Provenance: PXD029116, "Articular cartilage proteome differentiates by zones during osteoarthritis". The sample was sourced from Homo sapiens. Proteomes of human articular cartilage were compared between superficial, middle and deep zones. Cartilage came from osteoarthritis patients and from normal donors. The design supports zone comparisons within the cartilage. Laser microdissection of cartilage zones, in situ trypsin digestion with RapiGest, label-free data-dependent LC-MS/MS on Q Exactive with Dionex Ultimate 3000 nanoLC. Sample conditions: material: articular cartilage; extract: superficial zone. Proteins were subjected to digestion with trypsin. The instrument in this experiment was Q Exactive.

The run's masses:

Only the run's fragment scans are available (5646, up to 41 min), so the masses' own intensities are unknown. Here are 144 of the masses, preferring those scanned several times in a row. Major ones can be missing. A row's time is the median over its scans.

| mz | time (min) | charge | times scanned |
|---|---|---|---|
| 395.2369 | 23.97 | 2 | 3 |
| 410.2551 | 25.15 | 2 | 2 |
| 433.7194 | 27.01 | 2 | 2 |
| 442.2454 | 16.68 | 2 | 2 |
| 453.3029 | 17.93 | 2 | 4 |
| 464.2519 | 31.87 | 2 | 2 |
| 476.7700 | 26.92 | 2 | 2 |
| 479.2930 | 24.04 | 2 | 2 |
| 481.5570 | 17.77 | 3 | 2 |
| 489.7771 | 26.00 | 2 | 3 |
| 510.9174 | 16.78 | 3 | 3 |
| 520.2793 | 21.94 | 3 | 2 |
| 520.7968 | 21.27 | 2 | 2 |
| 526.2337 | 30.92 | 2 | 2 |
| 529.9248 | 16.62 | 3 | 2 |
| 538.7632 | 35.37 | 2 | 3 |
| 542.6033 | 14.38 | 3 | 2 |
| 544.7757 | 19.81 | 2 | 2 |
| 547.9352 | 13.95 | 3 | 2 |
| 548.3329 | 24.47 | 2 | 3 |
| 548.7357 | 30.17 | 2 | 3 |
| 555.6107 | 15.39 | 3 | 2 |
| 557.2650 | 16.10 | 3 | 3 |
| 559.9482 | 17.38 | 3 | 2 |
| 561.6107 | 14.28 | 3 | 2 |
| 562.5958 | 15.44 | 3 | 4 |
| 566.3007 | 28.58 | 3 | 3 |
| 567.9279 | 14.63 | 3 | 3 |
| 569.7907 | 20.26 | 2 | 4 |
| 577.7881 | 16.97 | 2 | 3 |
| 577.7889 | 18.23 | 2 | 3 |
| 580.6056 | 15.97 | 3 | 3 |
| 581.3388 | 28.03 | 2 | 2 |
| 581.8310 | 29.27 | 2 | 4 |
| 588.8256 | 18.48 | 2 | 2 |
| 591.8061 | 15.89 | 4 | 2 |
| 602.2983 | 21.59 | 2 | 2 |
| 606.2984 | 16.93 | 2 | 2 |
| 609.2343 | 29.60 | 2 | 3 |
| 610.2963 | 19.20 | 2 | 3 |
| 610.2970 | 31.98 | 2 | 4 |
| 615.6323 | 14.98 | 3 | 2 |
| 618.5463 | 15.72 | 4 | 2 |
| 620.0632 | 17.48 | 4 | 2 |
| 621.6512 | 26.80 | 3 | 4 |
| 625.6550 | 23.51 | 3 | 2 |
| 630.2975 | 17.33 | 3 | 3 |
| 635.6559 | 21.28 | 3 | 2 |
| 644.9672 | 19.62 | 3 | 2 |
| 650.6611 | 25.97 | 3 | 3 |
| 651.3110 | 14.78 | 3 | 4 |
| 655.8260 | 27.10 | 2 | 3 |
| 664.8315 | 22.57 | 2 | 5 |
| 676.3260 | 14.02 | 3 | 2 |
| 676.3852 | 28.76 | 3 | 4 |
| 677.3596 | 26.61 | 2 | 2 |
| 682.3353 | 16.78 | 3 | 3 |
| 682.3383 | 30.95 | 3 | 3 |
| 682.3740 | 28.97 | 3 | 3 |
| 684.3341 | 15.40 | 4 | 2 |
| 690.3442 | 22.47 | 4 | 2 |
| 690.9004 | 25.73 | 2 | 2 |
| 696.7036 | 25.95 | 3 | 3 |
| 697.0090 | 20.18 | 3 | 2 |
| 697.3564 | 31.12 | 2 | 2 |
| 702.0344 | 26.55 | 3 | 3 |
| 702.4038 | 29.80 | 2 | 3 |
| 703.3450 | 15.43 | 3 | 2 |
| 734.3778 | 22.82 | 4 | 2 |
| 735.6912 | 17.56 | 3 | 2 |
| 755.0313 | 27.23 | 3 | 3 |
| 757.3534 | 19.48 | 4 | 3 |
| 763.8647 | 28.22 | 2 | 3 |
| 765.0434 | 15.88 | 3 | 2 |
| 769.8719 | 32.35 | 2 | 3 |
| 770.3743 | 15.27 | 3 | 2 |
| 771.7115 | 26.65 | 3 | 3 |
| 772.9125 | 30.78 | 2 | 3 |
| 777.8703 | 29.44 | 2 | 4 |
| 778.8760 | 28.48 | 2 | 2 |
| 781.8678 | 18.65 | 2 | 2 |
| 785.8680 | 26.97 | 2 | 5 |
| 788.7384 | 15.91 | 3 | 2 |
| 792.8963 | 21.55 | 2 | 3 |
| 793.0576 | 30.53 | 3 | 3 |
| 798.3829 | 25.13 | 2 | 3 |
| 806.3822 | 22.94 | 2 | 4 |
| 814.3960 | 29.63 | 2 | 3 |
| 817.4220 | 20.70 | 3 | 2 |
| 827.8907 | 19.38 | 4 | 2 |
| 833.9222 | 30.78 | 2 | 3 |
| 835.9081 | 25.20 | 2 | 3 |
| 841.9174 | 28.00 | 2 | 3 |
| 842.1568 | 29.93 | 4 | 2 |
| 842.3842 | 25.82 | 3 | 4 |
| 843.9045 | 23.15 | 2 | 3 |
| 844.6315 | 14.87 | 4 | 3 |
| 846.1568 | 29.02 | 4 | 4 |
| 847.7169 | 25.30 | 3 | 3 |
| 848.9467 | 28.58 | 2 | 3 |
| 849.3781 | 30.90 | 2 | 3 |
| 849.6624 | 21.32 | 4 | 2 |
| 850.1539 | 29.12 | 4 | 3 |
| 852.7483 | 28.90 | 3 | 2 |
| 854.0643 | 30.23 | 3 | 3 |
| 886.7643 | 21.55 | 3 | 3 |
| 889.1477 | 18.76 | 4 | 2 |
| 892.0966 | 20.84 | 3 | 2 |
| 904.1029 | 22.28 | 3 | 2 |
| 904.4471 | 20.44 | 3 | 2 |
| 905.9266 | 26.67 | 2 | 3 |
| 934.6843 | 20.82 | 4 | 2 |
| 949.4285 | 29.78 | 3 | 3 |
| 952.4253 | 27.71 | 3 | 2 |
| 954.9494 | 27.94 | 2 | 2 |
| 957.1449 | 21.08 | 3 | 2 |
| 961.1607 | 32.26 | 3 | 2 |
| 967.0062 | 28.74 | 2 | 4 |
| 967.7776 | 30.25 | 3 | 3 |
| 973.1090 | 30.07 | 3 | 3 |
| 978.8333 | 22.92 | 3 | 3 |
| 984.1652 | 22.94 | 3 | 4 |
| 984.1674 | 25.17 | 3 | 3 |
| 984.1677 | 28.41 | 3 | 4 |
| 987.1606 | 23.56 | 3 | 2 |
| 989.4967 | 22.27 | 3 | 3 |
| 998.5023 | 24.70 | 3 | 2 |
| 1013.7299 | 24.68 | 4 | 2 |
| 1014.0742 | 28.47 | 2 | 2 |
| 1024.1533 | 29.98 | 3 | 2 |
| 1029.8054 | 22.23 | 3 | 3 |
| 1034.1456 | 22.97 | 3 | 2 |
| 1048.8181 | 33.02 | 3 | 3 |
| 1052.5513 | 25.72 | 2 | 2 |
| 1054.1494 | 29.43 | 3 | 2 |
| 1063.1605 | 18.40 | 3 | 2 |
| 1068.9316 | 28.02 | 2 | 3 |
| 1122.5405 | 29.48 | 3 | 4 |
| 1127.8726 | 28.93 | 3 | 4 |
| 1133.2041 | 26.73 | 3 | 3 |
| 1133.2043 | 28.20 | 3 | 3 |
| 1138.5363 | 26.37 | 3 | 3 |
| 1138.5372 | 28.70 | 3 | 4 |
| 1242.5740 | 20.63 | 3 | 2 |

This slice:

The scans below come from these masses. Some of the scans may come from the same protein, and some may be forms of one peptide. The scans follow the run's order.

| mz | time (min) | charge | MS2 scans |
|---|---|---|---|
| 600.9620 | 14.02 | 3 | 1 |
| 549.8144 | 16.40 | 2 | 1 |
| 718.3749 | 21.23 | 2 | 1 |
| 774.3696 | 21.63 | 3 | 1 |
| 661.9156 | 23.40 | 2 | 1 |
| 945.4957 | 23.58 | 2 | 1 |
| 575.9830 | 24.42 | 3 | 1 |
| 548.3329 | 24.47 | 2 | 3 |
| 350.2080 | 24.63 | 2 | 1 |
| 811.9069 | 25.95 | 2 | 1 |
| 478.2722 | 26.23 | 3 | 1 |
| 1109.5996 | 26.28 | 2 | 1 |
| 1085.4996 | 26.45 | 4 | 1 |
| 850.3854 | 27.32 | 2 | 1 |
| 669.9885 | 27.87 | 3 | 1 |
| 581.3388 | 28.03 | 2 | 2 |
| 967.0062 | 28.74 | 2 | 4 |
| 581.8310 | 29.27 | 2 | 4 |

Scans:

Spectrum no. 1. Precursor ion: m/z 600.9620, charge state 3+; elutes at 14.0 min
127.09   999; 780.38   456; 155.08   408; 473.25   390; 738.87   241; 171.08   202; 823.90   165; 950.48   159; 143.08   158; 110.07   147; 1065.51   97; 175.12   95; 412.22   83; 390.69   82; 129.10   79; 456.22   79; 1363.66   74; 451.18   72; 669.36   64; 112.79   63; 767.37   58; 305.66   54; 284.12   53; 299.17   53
Marked peaks: 110.07: Imm-H | 127.09: a2 | 143.08: int P(+15.99)G-CO | 155.08: b2 | 171.08: int P(+15.99)G | 175.12: y1 | 284.12: int P(+15.99)GP(+15.99) | 299.17: int P(+15.99)GK | 305.66: y5^2 | 390.69: y7^2 | 412.22: int P(+15.99)P(+15.99)GK | 456.22: y4-NH3 | 473.25: y4 | 738.87: y14^2 | 767.37: y15^2 | 780.38: y7 | 823.90: y16^2 | 950.48: y9 | 1065.51: y10 | 1363.66: y13
Best candidate: GPP(+15.99)GP(+15.99)P(+15.99)GKDGLP(+15.99)GHP(+15.99)GQR (prob. 0.75)
From: Collagen alpha-1(XI) chain (COL11A1, P12107) (or a close relative), if the peptide is right

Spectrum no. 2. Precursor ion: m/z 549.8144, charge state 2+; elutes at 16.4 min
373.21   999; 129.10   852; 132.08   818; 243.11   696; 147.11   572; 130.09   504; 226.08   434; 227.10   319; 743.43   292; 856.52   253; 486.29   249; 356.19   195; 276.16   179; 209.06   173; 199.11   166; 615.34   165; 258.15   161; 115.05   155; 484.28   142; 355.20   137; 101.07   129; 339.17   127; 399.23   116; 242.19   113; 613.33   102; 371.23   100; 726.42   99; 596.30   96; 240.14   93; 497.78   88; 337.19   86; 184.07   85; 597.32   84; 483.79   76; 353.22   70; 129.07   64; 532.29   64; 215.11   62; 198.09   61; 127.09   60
Marked peaks: 101.07: Imm-Q | 129.10: y1-H2O | 130.09: y1-NH3 | 147.11: y1 | 199.11: int PE-CO | 215.11: a2 | 226.08: b2-NH3 | 227.10: int PE | 242.19: int LK | 243.11: b2 | 258.15: y2-H2O | 276.16: y2 | 339.17: b3-NH3 | 353.22: int LKE-H2O | 355.20: y3-H2O | 356.19: b3 | 371.23: int LKE | 373.21: y3 | 483.79: y8-H2O^2 | 486.29: y4 | 596.30: b5-NH3 | 597.32: y5-H2O | 613.33: b5 | 615.34: y5 | 726.42: b6 | 743.43: y6 | 856.52: y7
Best candidate: NQLKELPEK (prob. 0.99)
From: Decorin (DCN, P07585)

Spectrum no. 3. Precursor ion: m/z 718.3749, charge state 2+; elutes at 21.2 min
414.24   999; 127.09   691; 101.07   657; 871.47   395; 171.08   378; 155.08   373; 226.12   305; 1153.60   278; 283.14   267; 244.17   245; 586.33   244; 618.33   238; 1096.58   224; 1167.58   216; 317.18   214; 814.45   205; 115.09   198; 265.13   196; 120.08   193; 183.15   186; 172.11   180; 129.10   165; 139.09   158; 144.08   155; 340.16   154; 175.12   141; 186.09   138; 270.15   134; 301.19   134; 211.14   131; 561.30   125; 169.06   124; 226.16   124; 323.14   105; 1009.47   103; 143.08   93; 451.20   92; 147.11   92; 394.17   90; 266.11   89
Marked peaks: 101.07: Imm-Q | 120.08: Imm-F | 127.09: a2 | 129.10: y1-H2O | 143.08: int P(+15.99)G-CO | 147.11: y1 | 155.08: b2 | 171.08: int P(+15.99)G | 186.09: int QG | 226.12: int PQ | 226.16: y2-H2O | 244.17: y2 | 265.13: b3-H2O | 266.11: b3-NH3 | 283.14: b3 | 301.19: y3 | 323.14: b4-NH3 | 340.16: b4 | 414.24: y4 | 561.30: y5 | 618.33: y6 | 814.45: y8 | 871.47: y9 | 1096.58: y11 | 1153.60: y12
Best candidate: GPQGPQGPVGFP(+15.99)GPK (prob. 0.75)
From: Collagen alpha-1(XI) chain (COL11A1, P12107), if the peptide is right

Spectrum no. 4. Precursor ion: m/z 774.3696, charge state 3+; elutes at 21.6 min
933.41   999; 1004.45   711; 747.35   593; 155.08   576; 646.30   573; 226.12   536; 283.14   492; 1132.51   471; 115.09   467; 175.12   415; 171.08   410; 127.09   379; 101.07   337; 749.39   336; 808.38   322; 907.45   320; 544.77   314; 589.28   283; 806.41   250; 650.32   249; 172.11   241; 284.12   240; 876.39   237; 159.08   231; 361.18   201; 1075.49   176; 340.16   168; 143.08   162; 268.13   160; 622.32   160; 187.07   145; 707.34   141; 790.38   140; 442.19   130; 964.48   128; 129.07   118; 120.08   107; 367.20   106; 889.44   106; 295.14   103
Marked peaks: 101.07: Imm-Q | 115.09: int AA-CO | 127.09: int GP-CO | 129.07: int GA | 143.08: int AA | 155.08: int GP | 159.08: b2 | 171.08: int GP(+15.99) | 175.12: y1 | 187.07: int GE | 226.12: int PQ | 268.13: int P(+15.99)GP | 283.14: int GPQ | 284.12: int GP(+15.99)P(+15.99) | 295.14: y5^2 | 340.16: int GPQG | 361.18: y3 | 367.20: int PP(+15.99)GV | 442.19: b5 | 589.28: y5 | 646.30: y6 | 747.35: y7 | 790.38: b9-H2O | 808.38: b9 | 876.39: y8 | 889.44: b10-H2O | 907.45: b10 | 933.41: y9 | 964.48: b11 | 1004.45: y10 | 1075.49: y11 | 1132.51: y12
Best candidate: TGP(+15.99)P(+15.99)GPP(+15.99)GVVGPQGAAGETGPMGER (prob. 0.60); alternatively TGPP(+15.99)GP(+15.99)P(+15.99)GVVGPQGAAGETGPMGER (prob. 0.05)
Localization is not certain.
From: Collagen alpha-2(XI) chain (COL11A2, P13942), if the peptide is right

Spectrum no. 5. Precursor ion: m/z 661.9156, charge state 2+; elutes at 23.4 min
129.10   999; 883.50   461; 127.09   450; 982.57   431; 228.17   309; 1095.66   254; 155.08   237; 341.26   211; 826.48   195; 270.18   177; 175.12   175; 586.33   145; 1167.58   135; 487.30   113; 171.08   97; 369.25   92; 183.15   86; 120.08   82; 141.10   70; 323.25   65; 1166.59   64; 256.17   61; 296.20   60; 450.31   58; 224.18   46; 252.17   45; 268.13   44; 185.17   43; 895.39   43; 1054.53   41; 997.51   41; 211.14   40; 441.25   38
Marked peaks: 127.09: int GP-CO | 155.08: int GP | 175.12: y1 | 211.14: b2-NH3 | 228.17: b2 | 270.18: int IVG | 323.25: b3-H2O | 341.26: b3 | 487.30: y4 | 826.48: y7 | 883.50: y8 | 982.57: y9 | 1095.66: y10
Best candidate: VKIVGPLEVNVR (prob. 0.99)
From: Cartilage intermediate layer protein 1 (CILP, O75339)

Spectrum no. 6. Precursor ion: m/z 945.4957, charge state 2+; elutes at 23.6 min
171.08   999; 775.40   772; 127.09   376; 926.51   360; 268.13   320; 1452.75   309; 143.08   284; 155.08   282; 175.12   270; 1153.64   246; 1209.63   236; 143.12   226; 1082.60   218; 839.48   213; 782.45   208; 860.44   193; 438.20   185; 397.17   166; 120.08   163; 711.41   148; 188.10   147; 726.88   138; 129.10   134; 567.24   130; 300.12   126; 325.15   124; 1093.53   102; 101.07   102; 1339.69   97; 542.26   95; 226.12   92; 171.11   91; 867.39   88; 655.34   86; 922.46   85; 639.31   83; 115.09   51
Marked peaks: 127.09: int GP-CO | 143.08: int P(+15.99)G-CO | 143.12: a2 | 155.08: int GP | 171.08: int P(+15.99)G | 171.11: b2 | 175.12: y1 | 268.13: int P(+15.99)GP | 300.12: int P(+15.99)GE | 325.15: int GPP(+15.99)G | 397.17: int PP(+15.99)GE | 438.20: int P(+15.99)GPP(+15.99)G | 567.24: int P(+15.99)GPP(+15.99)GE | 726.88: y16^2 | 775.40: y17^2 | 782.45: y8 | 839.48: y9 | 860.44: y19^2 | 926.51: y10 | 1082.60: y12 | 1153.64: y13 | 1339.69: y15 | 1452.75: y16
Best candidate: GLP(+15.99)GPP(+15.99)GEAGVSGPP(+15.99)GGIGLR (prob. 0.70)
From: Collagen alpha-3(IX) chain (COL9A3, Q14050), if the peptide is right

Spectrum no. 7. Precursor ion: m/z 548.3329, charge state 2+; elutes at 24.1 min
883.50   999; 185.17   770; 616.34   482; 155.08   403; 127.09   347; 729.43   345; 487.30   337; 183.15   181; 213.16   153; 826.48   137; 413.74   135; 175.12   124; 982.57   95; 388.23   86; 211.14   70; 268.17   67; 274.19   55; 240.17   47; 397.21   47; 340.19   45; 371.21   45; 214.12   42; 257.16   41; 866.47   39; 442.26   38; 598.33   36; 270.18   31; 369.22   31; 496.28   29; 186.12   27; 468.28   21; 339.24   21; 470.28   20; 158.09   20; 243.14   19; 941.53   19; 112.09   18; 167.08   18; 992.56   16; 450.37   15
Compared with scan 5, this peptide measures about 227.17 Da lighter. Shared peaks include scan 5's y1, y4, y7, y8 and y9.
Marked peaks: 112.09: Imm-R-NH3 | 127.09: int GP-CO | 155.08: int GP | 158.09: y1-NH3 | 175.12: y1 | 183.15: int PL-CO | 185.17: a2 | 186.12: int VN-CO | 211.14: int PL | 213.16: b2 | 214.12: int VN | 243.14: int LE | 257.16: y2-NH3 | 268.17: int GPL | 270.18: b3 | 274.19: y2 | 340.19: int PLE | 371.21: y3-NH3 | 388.23: y3 | 397.21: int GPLE | 413.74: y7^2 | 442.26: y8^2 | 470.28: y4-NH3 | 487.30: y4 | 598.33: y5-H2O | 616.34: y5 | 729.43: y6 | 826.48: y7 | 866.47: y8-NH3 | 883.50: y8 | 982.57: y9
Best candidate: IVGPLEVNVR (prob. 0.99)
From: Cartilage intermediate layer protein 1 (CILP, O75339)

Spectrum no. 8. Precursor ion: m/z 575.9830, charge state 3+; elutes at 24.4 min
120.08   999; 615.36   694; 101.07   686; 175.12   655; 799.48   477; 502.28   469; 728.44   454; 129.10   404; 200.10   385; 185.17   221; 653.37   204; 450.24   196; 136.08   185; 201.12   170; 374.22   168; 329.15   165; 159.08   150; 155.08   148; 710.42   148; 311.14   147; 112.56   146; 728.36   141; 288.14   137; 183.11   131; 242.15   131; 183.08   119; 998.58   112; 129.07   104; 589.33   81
Marked peaks: 101.07: Imm-Q | 159.08: int SA | 175.12: y1 | 183.11: b2-H2O | 200.10: int AQ | 201.12: b2 | 242.15: int LQ | 311.14: int AQE-H2O | 329.15: int AQE | 374.22: y3 | 502.28: y4 | 615.36: y5 | 728.36: b7 | 728.44: y6 | 799.48: y7 | 998.58: y9
Best candidate: ISAQEAQAQAILQQAR (prob. 0.99)
From: Collagen alpha-1(XI) chain (COL11A1, P12107)

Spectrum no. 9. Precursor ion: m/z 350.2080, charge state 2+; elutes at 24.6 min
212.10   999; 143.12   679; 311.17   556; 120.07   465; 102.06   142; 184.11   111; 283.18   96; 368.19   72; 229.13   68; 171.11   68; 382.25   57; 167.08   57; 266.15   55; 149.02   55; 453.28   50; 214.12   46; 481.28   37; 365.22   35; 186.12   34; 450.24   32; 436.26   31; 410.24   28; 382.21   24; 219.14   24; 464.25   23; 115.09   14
Marked peaks: 102.06: y1-H2O | 120.07: y1 | 143.12: a2 | 171.11: b2 | 219.14: y2 | 311.17: int PNV | 382.21: b4 | 410.24: int PNVV | 453.28: a5 | 464.25: b5-NH3 | 481.28: b5
Best candidate: GLPNVVT (prob. 0.95)
From: Proteoglycan 4 (PRG4, Q92954)

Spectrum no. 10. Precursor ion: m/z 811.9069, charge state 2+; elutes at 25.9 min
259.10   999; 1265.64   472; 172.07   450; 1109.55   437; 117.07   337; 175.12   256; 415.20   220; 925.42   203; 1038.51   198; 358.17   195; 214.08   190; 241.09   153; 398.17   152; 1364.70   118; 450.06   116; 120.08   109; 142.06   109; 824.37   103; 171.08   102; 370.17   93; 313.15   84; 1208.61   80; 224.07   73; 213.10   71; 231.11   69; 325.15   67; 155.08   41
Marked peaks: 117.07: a1 | 120.08: Imm-F | 175.12: y1 | 231.11: a2 | 241.09: b2-H2O | 259.10: b2 | 358.17: b3 | 398.17: b4-NH3 | 415.20: b4 | 824.37: y6 | 925.42: y7 | 1038.51: y8 | 1109.55: y9 | 1208.61: y10 | 1265.64: y11 | 1364.70: y12
Best candidate: (+57.02)-SNVGVALTFNC(+57.02)VER (prob. 0.70)
From: Cartilage intermediate layer protein 1 (CILP, O75339), if the peptide is right

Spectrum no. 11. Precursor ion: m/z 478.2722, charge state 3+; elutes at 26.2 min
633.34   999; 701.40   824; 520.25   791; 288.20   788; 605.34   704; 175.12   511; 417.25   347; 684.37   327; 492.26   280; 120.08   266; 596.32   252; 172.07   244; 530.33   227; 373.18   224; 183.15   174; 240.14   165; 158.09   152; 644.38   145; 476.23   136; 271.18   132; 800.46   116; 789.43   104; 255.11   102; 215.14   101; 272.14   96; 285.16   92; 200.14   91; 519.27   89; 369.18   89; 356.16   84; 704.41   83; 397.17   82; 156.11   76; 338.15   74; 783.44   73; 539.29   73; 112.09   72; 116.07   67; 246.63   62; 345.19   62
Marked peaks: 112.09: Imm-R-NH3 | 120.08: Imm-F | 158.09: y1-NH3 | 172.07: int GN | 175.12: y1 | 255.11: b2-NH3 | 271.18: y2-NH3 | 272.14: b2 | 285.16: int GNL | 288.20: y2 | 345.19: a3 | 356.16: b3-NH3 | 373.18: b3 | 417.25: y3 | 492.26: a4 | 520.25: b4 | 530.33: y4 | 605.34: a5 | 633.34: b5 | 644.38: y5 | 684.37: y6-NH3 | 701.40: y6 | 783.44: y7-NH3 | 789.43: b7 | 800.46: y7
Best candidate: DRTFLVGNLEIR (prob. 0.99)
From: Cartilage intermediate layer protein 1 (CILP, O75339)

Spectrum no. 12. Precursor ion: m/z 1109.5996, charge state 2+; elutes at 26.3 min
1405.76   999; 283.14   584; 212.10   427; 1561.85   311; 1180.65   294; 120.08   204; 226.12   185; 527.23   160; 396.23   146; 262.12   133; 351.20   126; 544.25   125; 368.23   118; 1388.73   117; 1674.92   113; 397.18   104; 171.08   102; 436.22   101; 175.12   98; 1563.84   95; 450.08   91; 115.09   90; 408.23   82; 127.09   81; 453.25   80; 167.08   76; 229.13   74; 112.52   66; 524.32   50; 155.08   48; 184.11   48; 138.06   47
Marked peaks: 120.08: Imm-F | 175.12: y1 | 184.11: int NP-CO | 212.10: int NP | 226.12: int PQ | 262.12: b2 | 283.14: int PNA | 396.23: int PNAI | 397.18: int NPNA | 453.25: int PNAIG | 527.23: b5-NH3 | 544.25: b5 | 1180.65: y9 | 1388.73: y11-NH3 | 1405.76: y11 | 1561.85: y13 | 1674.92: y14
Best candidate: FNPNAIGVPQPYLNKLNYR (prob. 0.90)
From: Cartilage intermediate layer protein 1 (CILP, O75339)

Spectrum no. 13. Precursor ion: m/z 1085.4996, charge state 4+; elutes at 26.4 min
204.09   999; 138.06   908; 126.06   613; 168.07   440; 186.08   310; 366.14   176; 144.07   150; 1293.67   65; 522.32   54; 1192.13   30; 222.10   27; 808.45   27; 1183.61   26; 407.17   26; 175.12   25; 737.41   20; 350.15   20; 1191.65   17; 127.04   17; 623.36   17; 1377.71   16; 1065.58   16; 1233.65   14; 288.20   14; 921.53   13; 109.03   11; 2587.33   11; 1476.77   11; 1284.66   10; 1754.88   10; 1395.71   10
Marked peaks: 138.06: oxonium HexNAc fragment | 144.07: oxonium HexNAc fragment | 168.07: oxonium HexNAc-2H2O | 175.12: y1 | 186.08: oxonium HexNAc-H2O | 204.09: oxonium HexNAc | 288.20: y2 | 366.14: oxonium HexHexNAc | 522.32: y4 | 623.36: y5 | 737.41: y6 | 808.45: y7 | 921.53: y8 | 1065.58: y10 | 1192.13: Y0^2 | 1293.67: Y1^2
Best candidate: LGLSFNSISAVDNGSLANTPHLR carrying about 1956 Da of N-glycan of unsettled composition (prob. 0.90)
From: Decorin (DCN, P07585)

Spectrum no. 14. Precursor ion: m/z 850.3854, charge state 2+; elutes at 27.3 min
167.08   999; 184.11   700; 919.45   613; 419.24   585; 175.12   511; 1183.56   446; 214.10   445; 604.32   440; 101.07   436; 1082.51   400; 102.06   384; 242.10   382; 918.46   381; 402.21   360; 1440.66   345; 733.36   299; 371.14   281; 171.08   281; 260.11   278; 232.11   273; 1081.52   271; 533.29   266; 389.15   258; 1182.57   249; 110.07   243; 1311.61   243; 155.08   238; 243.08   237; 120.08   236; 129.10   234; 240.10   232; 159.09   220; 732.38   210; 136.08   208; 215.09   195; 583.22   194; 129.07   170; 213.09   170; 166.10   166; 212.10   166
Marked peaks: 101.07: a1 | 102.06: Imm-E | 120.08: Imm-F | 136.08: Imm-Y | 159.09: Imm-W | 175.12: y1 | 184.11: int NP-CO | 212.10: int NP | 232.11: a2 | 242.10: b2-H2O | 243.08: b2-NH3 | 260.11: b2 | 371.14: b3-H2O | 389.15: b3 | 402.21: y3-NH3 | 419.24: y3 | 533.29: y4 | 604.32: y5 | 733.36: y6 | 919.45: y7 | 1082.51: y8 | 1183.56: y9 | 1311.61: y10 | 1440.66: y11
Best candidate: QMEQTYWQ(+0.98)ANPFR (prob. 0.75); alternatively QMEQ(+0.98)TYWQANPFR (prob. 0.20)
Localization is not certain.
From: Cartilage oligomeric matrix protein (COMP, P49747)

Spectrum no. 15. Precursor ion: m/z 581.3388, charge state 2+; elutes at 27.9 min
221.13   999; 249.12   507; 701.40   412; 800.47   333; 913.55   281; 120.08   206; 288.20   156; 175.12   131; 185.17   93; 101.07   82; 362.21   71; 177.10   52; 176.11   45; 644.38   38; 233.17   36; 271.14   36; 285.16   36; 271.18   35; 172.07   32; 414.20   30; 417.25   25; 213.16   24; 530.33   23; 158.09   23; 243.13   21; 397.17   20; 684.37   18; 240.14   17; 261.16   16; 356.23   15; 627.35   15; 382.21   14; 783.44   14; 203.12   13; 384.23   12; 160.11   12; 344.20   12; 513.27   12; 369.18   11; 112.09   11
Compared with scan 11, this peptide measures about 271.13 Da lighter. Shared peaks include that scan's y1, y2, y3, y4, y5, y6 and y7. Moved by the same mass: that scan's b4 to 249.12 (b2 here), b5 to 362.21 (b3 here).
Marked peaks: 112.09: Imm-R-NH3 | 120.08: Imm-F | 158.09: y1-NH3 | 172.07: int GN | 175.12: y1 | 185.17: int LV-CO | 213.16: int LV | 221.13: a2 | 233.17: int FL-CO | 243.13: int LE | 249.12: b2 | 261.16: int FL | 271.14: int VGN | 271.18: y2-NH3 | 285.16: int GNL | 288.20: y2 | 344.20: b3-H2O | 362.21: b3 | 384.23: int LVGN | 414.20: int GNLE | 417.25: y3 | 530.33: y4 | 627.35: y5-NH3 | 644.38: y5 | 684.37: y6-NH3 | 701.40: y6 | 783.44: y7-NH3 | 800.47: y7 | 913.55: y8
Best candidate: TFLVGNLEIR (prob. 0.99)
From: Cartilage intermediate layer protein 1 (CILP, O75339)

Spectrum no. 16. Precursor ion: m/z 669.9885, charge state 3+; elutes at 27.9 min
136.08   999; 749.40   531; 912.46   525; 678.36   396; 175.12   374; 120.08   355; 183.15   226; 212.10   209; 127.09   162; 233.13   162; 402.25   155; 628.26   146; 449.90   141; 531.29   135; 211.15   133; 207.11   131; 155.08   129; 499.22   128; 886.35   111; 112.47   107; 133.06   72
Marked peaks: 120.08: Imm-F | 127.09: int GP-CO | 136.08: Imm-Y | 155.08: int GP | 175.12: y1 | 183.15: int PI-CO | 211.15: int PI | 212.10: b2 | 402.25: y3 | 499.22: b5 | 531.29: y4 | 628.26: b6 | 678.36: y5 | 749.40: y6 | 886.35: b9 | 912.46: y7
Best candidate: PNSAEESNGPIYAFENLR (prob. 0.99)
From: Cartilage intermediate layer protein 1 (CILP, O75339)

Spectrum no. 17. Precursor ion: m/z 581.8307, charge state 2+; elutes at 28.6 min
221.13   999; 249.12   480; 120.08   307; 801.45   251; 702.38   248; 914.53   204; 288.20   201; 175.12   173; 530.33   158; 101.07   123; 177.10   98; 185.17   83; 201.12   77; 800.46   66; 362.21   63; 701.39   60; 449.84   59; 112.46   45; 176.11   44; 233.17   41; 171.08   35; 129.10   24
Compared with scan 15, this peptide measures about 0.98 Da heavier. The peaks in common include scan 15's b2, b3, y1, y2 and y4. Shifted by that mass: scan 15's y6 to 702.38, y7 to 801.45, y8 to 914.53.
Marked peaks: 120.08: Imm-F | 175.12: y1 | 221.13: a2 | 249.12: b2 | 288.20: y2 | 362.21: b3 | 530.33: y4 | 702.38: y6 | 801.45: y7 | 914.53: y8
Best candidate: TFLVGN(+0.98)LEIR (prob. 0.98)
From: Cartilage intermediate layer protein 1 (CILP, O75339)

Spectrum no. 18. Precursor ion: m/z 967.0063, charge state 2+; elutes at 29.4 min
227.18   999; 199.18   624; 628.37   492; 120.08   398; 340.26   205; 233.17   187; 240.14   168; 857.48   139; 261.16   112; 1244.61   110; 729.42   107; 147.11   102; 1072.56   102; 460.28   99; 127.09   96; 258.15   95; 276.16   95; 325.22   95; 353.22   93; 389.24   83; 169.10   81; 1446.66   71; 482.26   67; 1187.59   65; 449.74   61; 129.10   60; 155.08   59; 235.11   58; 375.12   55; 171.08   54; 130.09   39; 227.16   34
Marked peaks: 120.08: Imm-F | 129.10: y1-H2O | 130.09: y1-NH3 | 147.11: y1 | 169.10: int PA | 199.18: a2 | 227.18: b2 | 233.17: int LF-CO | 235.11: int FS | 240.14: int PAA | 258.15: y2-H2O | 261.16: int LF | 276.16: y2 | 340.26: b3 | 353.22: int PAAI | 375.12: int SDGN(+0.98) | 389.24: y3 | 460.28: y4 | 482.26: int PAAIE | 628.37: y6 | 729.42: y7 | 857.48: y9 | 1072.56: y11 | 1187.59: y12 | 1244.61: y13 | 1446.66: y15
Best candidate: LLLFSDGN(+0.98)SQGATPAAIEK (prob. 0.95)
From: Collagen alpha-1(VI) chain (COL6A1, P12109)

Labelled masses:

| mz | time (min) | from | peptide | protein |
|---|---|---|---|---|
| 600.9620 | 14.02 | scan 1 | GPP(+15.99)GP(+15.99)P(+15.99)GKDGLP(+15.99)GHP(+15.99)GQR (uncertain) | COL11A1 (or a close relative), if the peptide is right |
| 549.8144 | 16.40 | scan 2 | NQLKELPEK | DCN |
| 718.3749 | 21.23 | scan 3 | GPQGPQGPVGFP(+15.99)GPK (uncertain) | COL11A1, if the peptide is right |
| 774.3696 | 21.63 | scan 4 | TGP(+15.99)P(+15.99)GPP(+15.99)GVVGPQGAAGETGPMGER (uncertain) | COL11A2, if the peptide is right |
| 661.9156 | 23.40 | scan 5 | VKIVGPLEVNVR | CILP |
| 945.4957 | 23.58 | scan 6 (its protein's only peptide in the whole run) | GLP(+15.99)GPP(+15.99)GEAGVSGPP(+15.99)GGIGLR (uncertain) | COL9A3, if the peptide is right (rests on one peptide) |
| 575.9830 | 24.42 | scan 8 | ISAQEAQAQAILQQAR | COL11A1 |
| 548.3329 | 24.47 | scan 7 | IVGPLEVNVR | CILP |
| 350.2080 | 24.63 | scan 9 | GLPNVVT | PRG4 |
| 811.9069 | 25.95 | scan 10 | (+57.02)-SNVGVALTFNC(+57.02)VER (uncertain) | CILP, if the peptide is right |
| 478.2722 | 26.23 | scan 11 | DRTFLVGNLEIR | CILP |
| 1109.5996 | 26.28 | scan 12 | FNPNAIGVPQPYLNKLNYR | CILP |
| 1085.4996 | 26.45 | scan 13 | LGLSFNSISAVDNGSLANTPHLR carrying about 1956 Da of N-glycan of unsettled composition | DCN |
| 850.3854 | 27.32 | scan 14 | QMEQTYWQ(+0.98)ANPFR (site uncertain) | COMP |
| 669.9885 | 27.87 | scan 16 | PNSAEESNGPIYAFENLR | CILP |
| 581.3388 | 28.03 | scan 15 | TFLVGNLEIR | CILP |
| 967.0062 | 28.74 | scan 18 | LLLFSDGN(+0.98)SQGATPAAIEK | COL6A1 |
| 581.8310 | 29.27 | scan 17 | TFLVGN(+0.98)LEIR | CILP |

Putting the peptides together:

- Scans 2 and 13: 2 peptides of Decorin (DCN, P07585). These scans cover residues 139-147 and 250-272 of its 359 residues.
- Scans 5, 7, 11, 12, 15, 16 and 17: 6 peptides of Cartilage intermediate layer protein 1 (CILP, O75339). These scans cover residues 726-737, 842-860, 883-900 and 958-969 of its 1184 residues. Scan 10 may belong here too.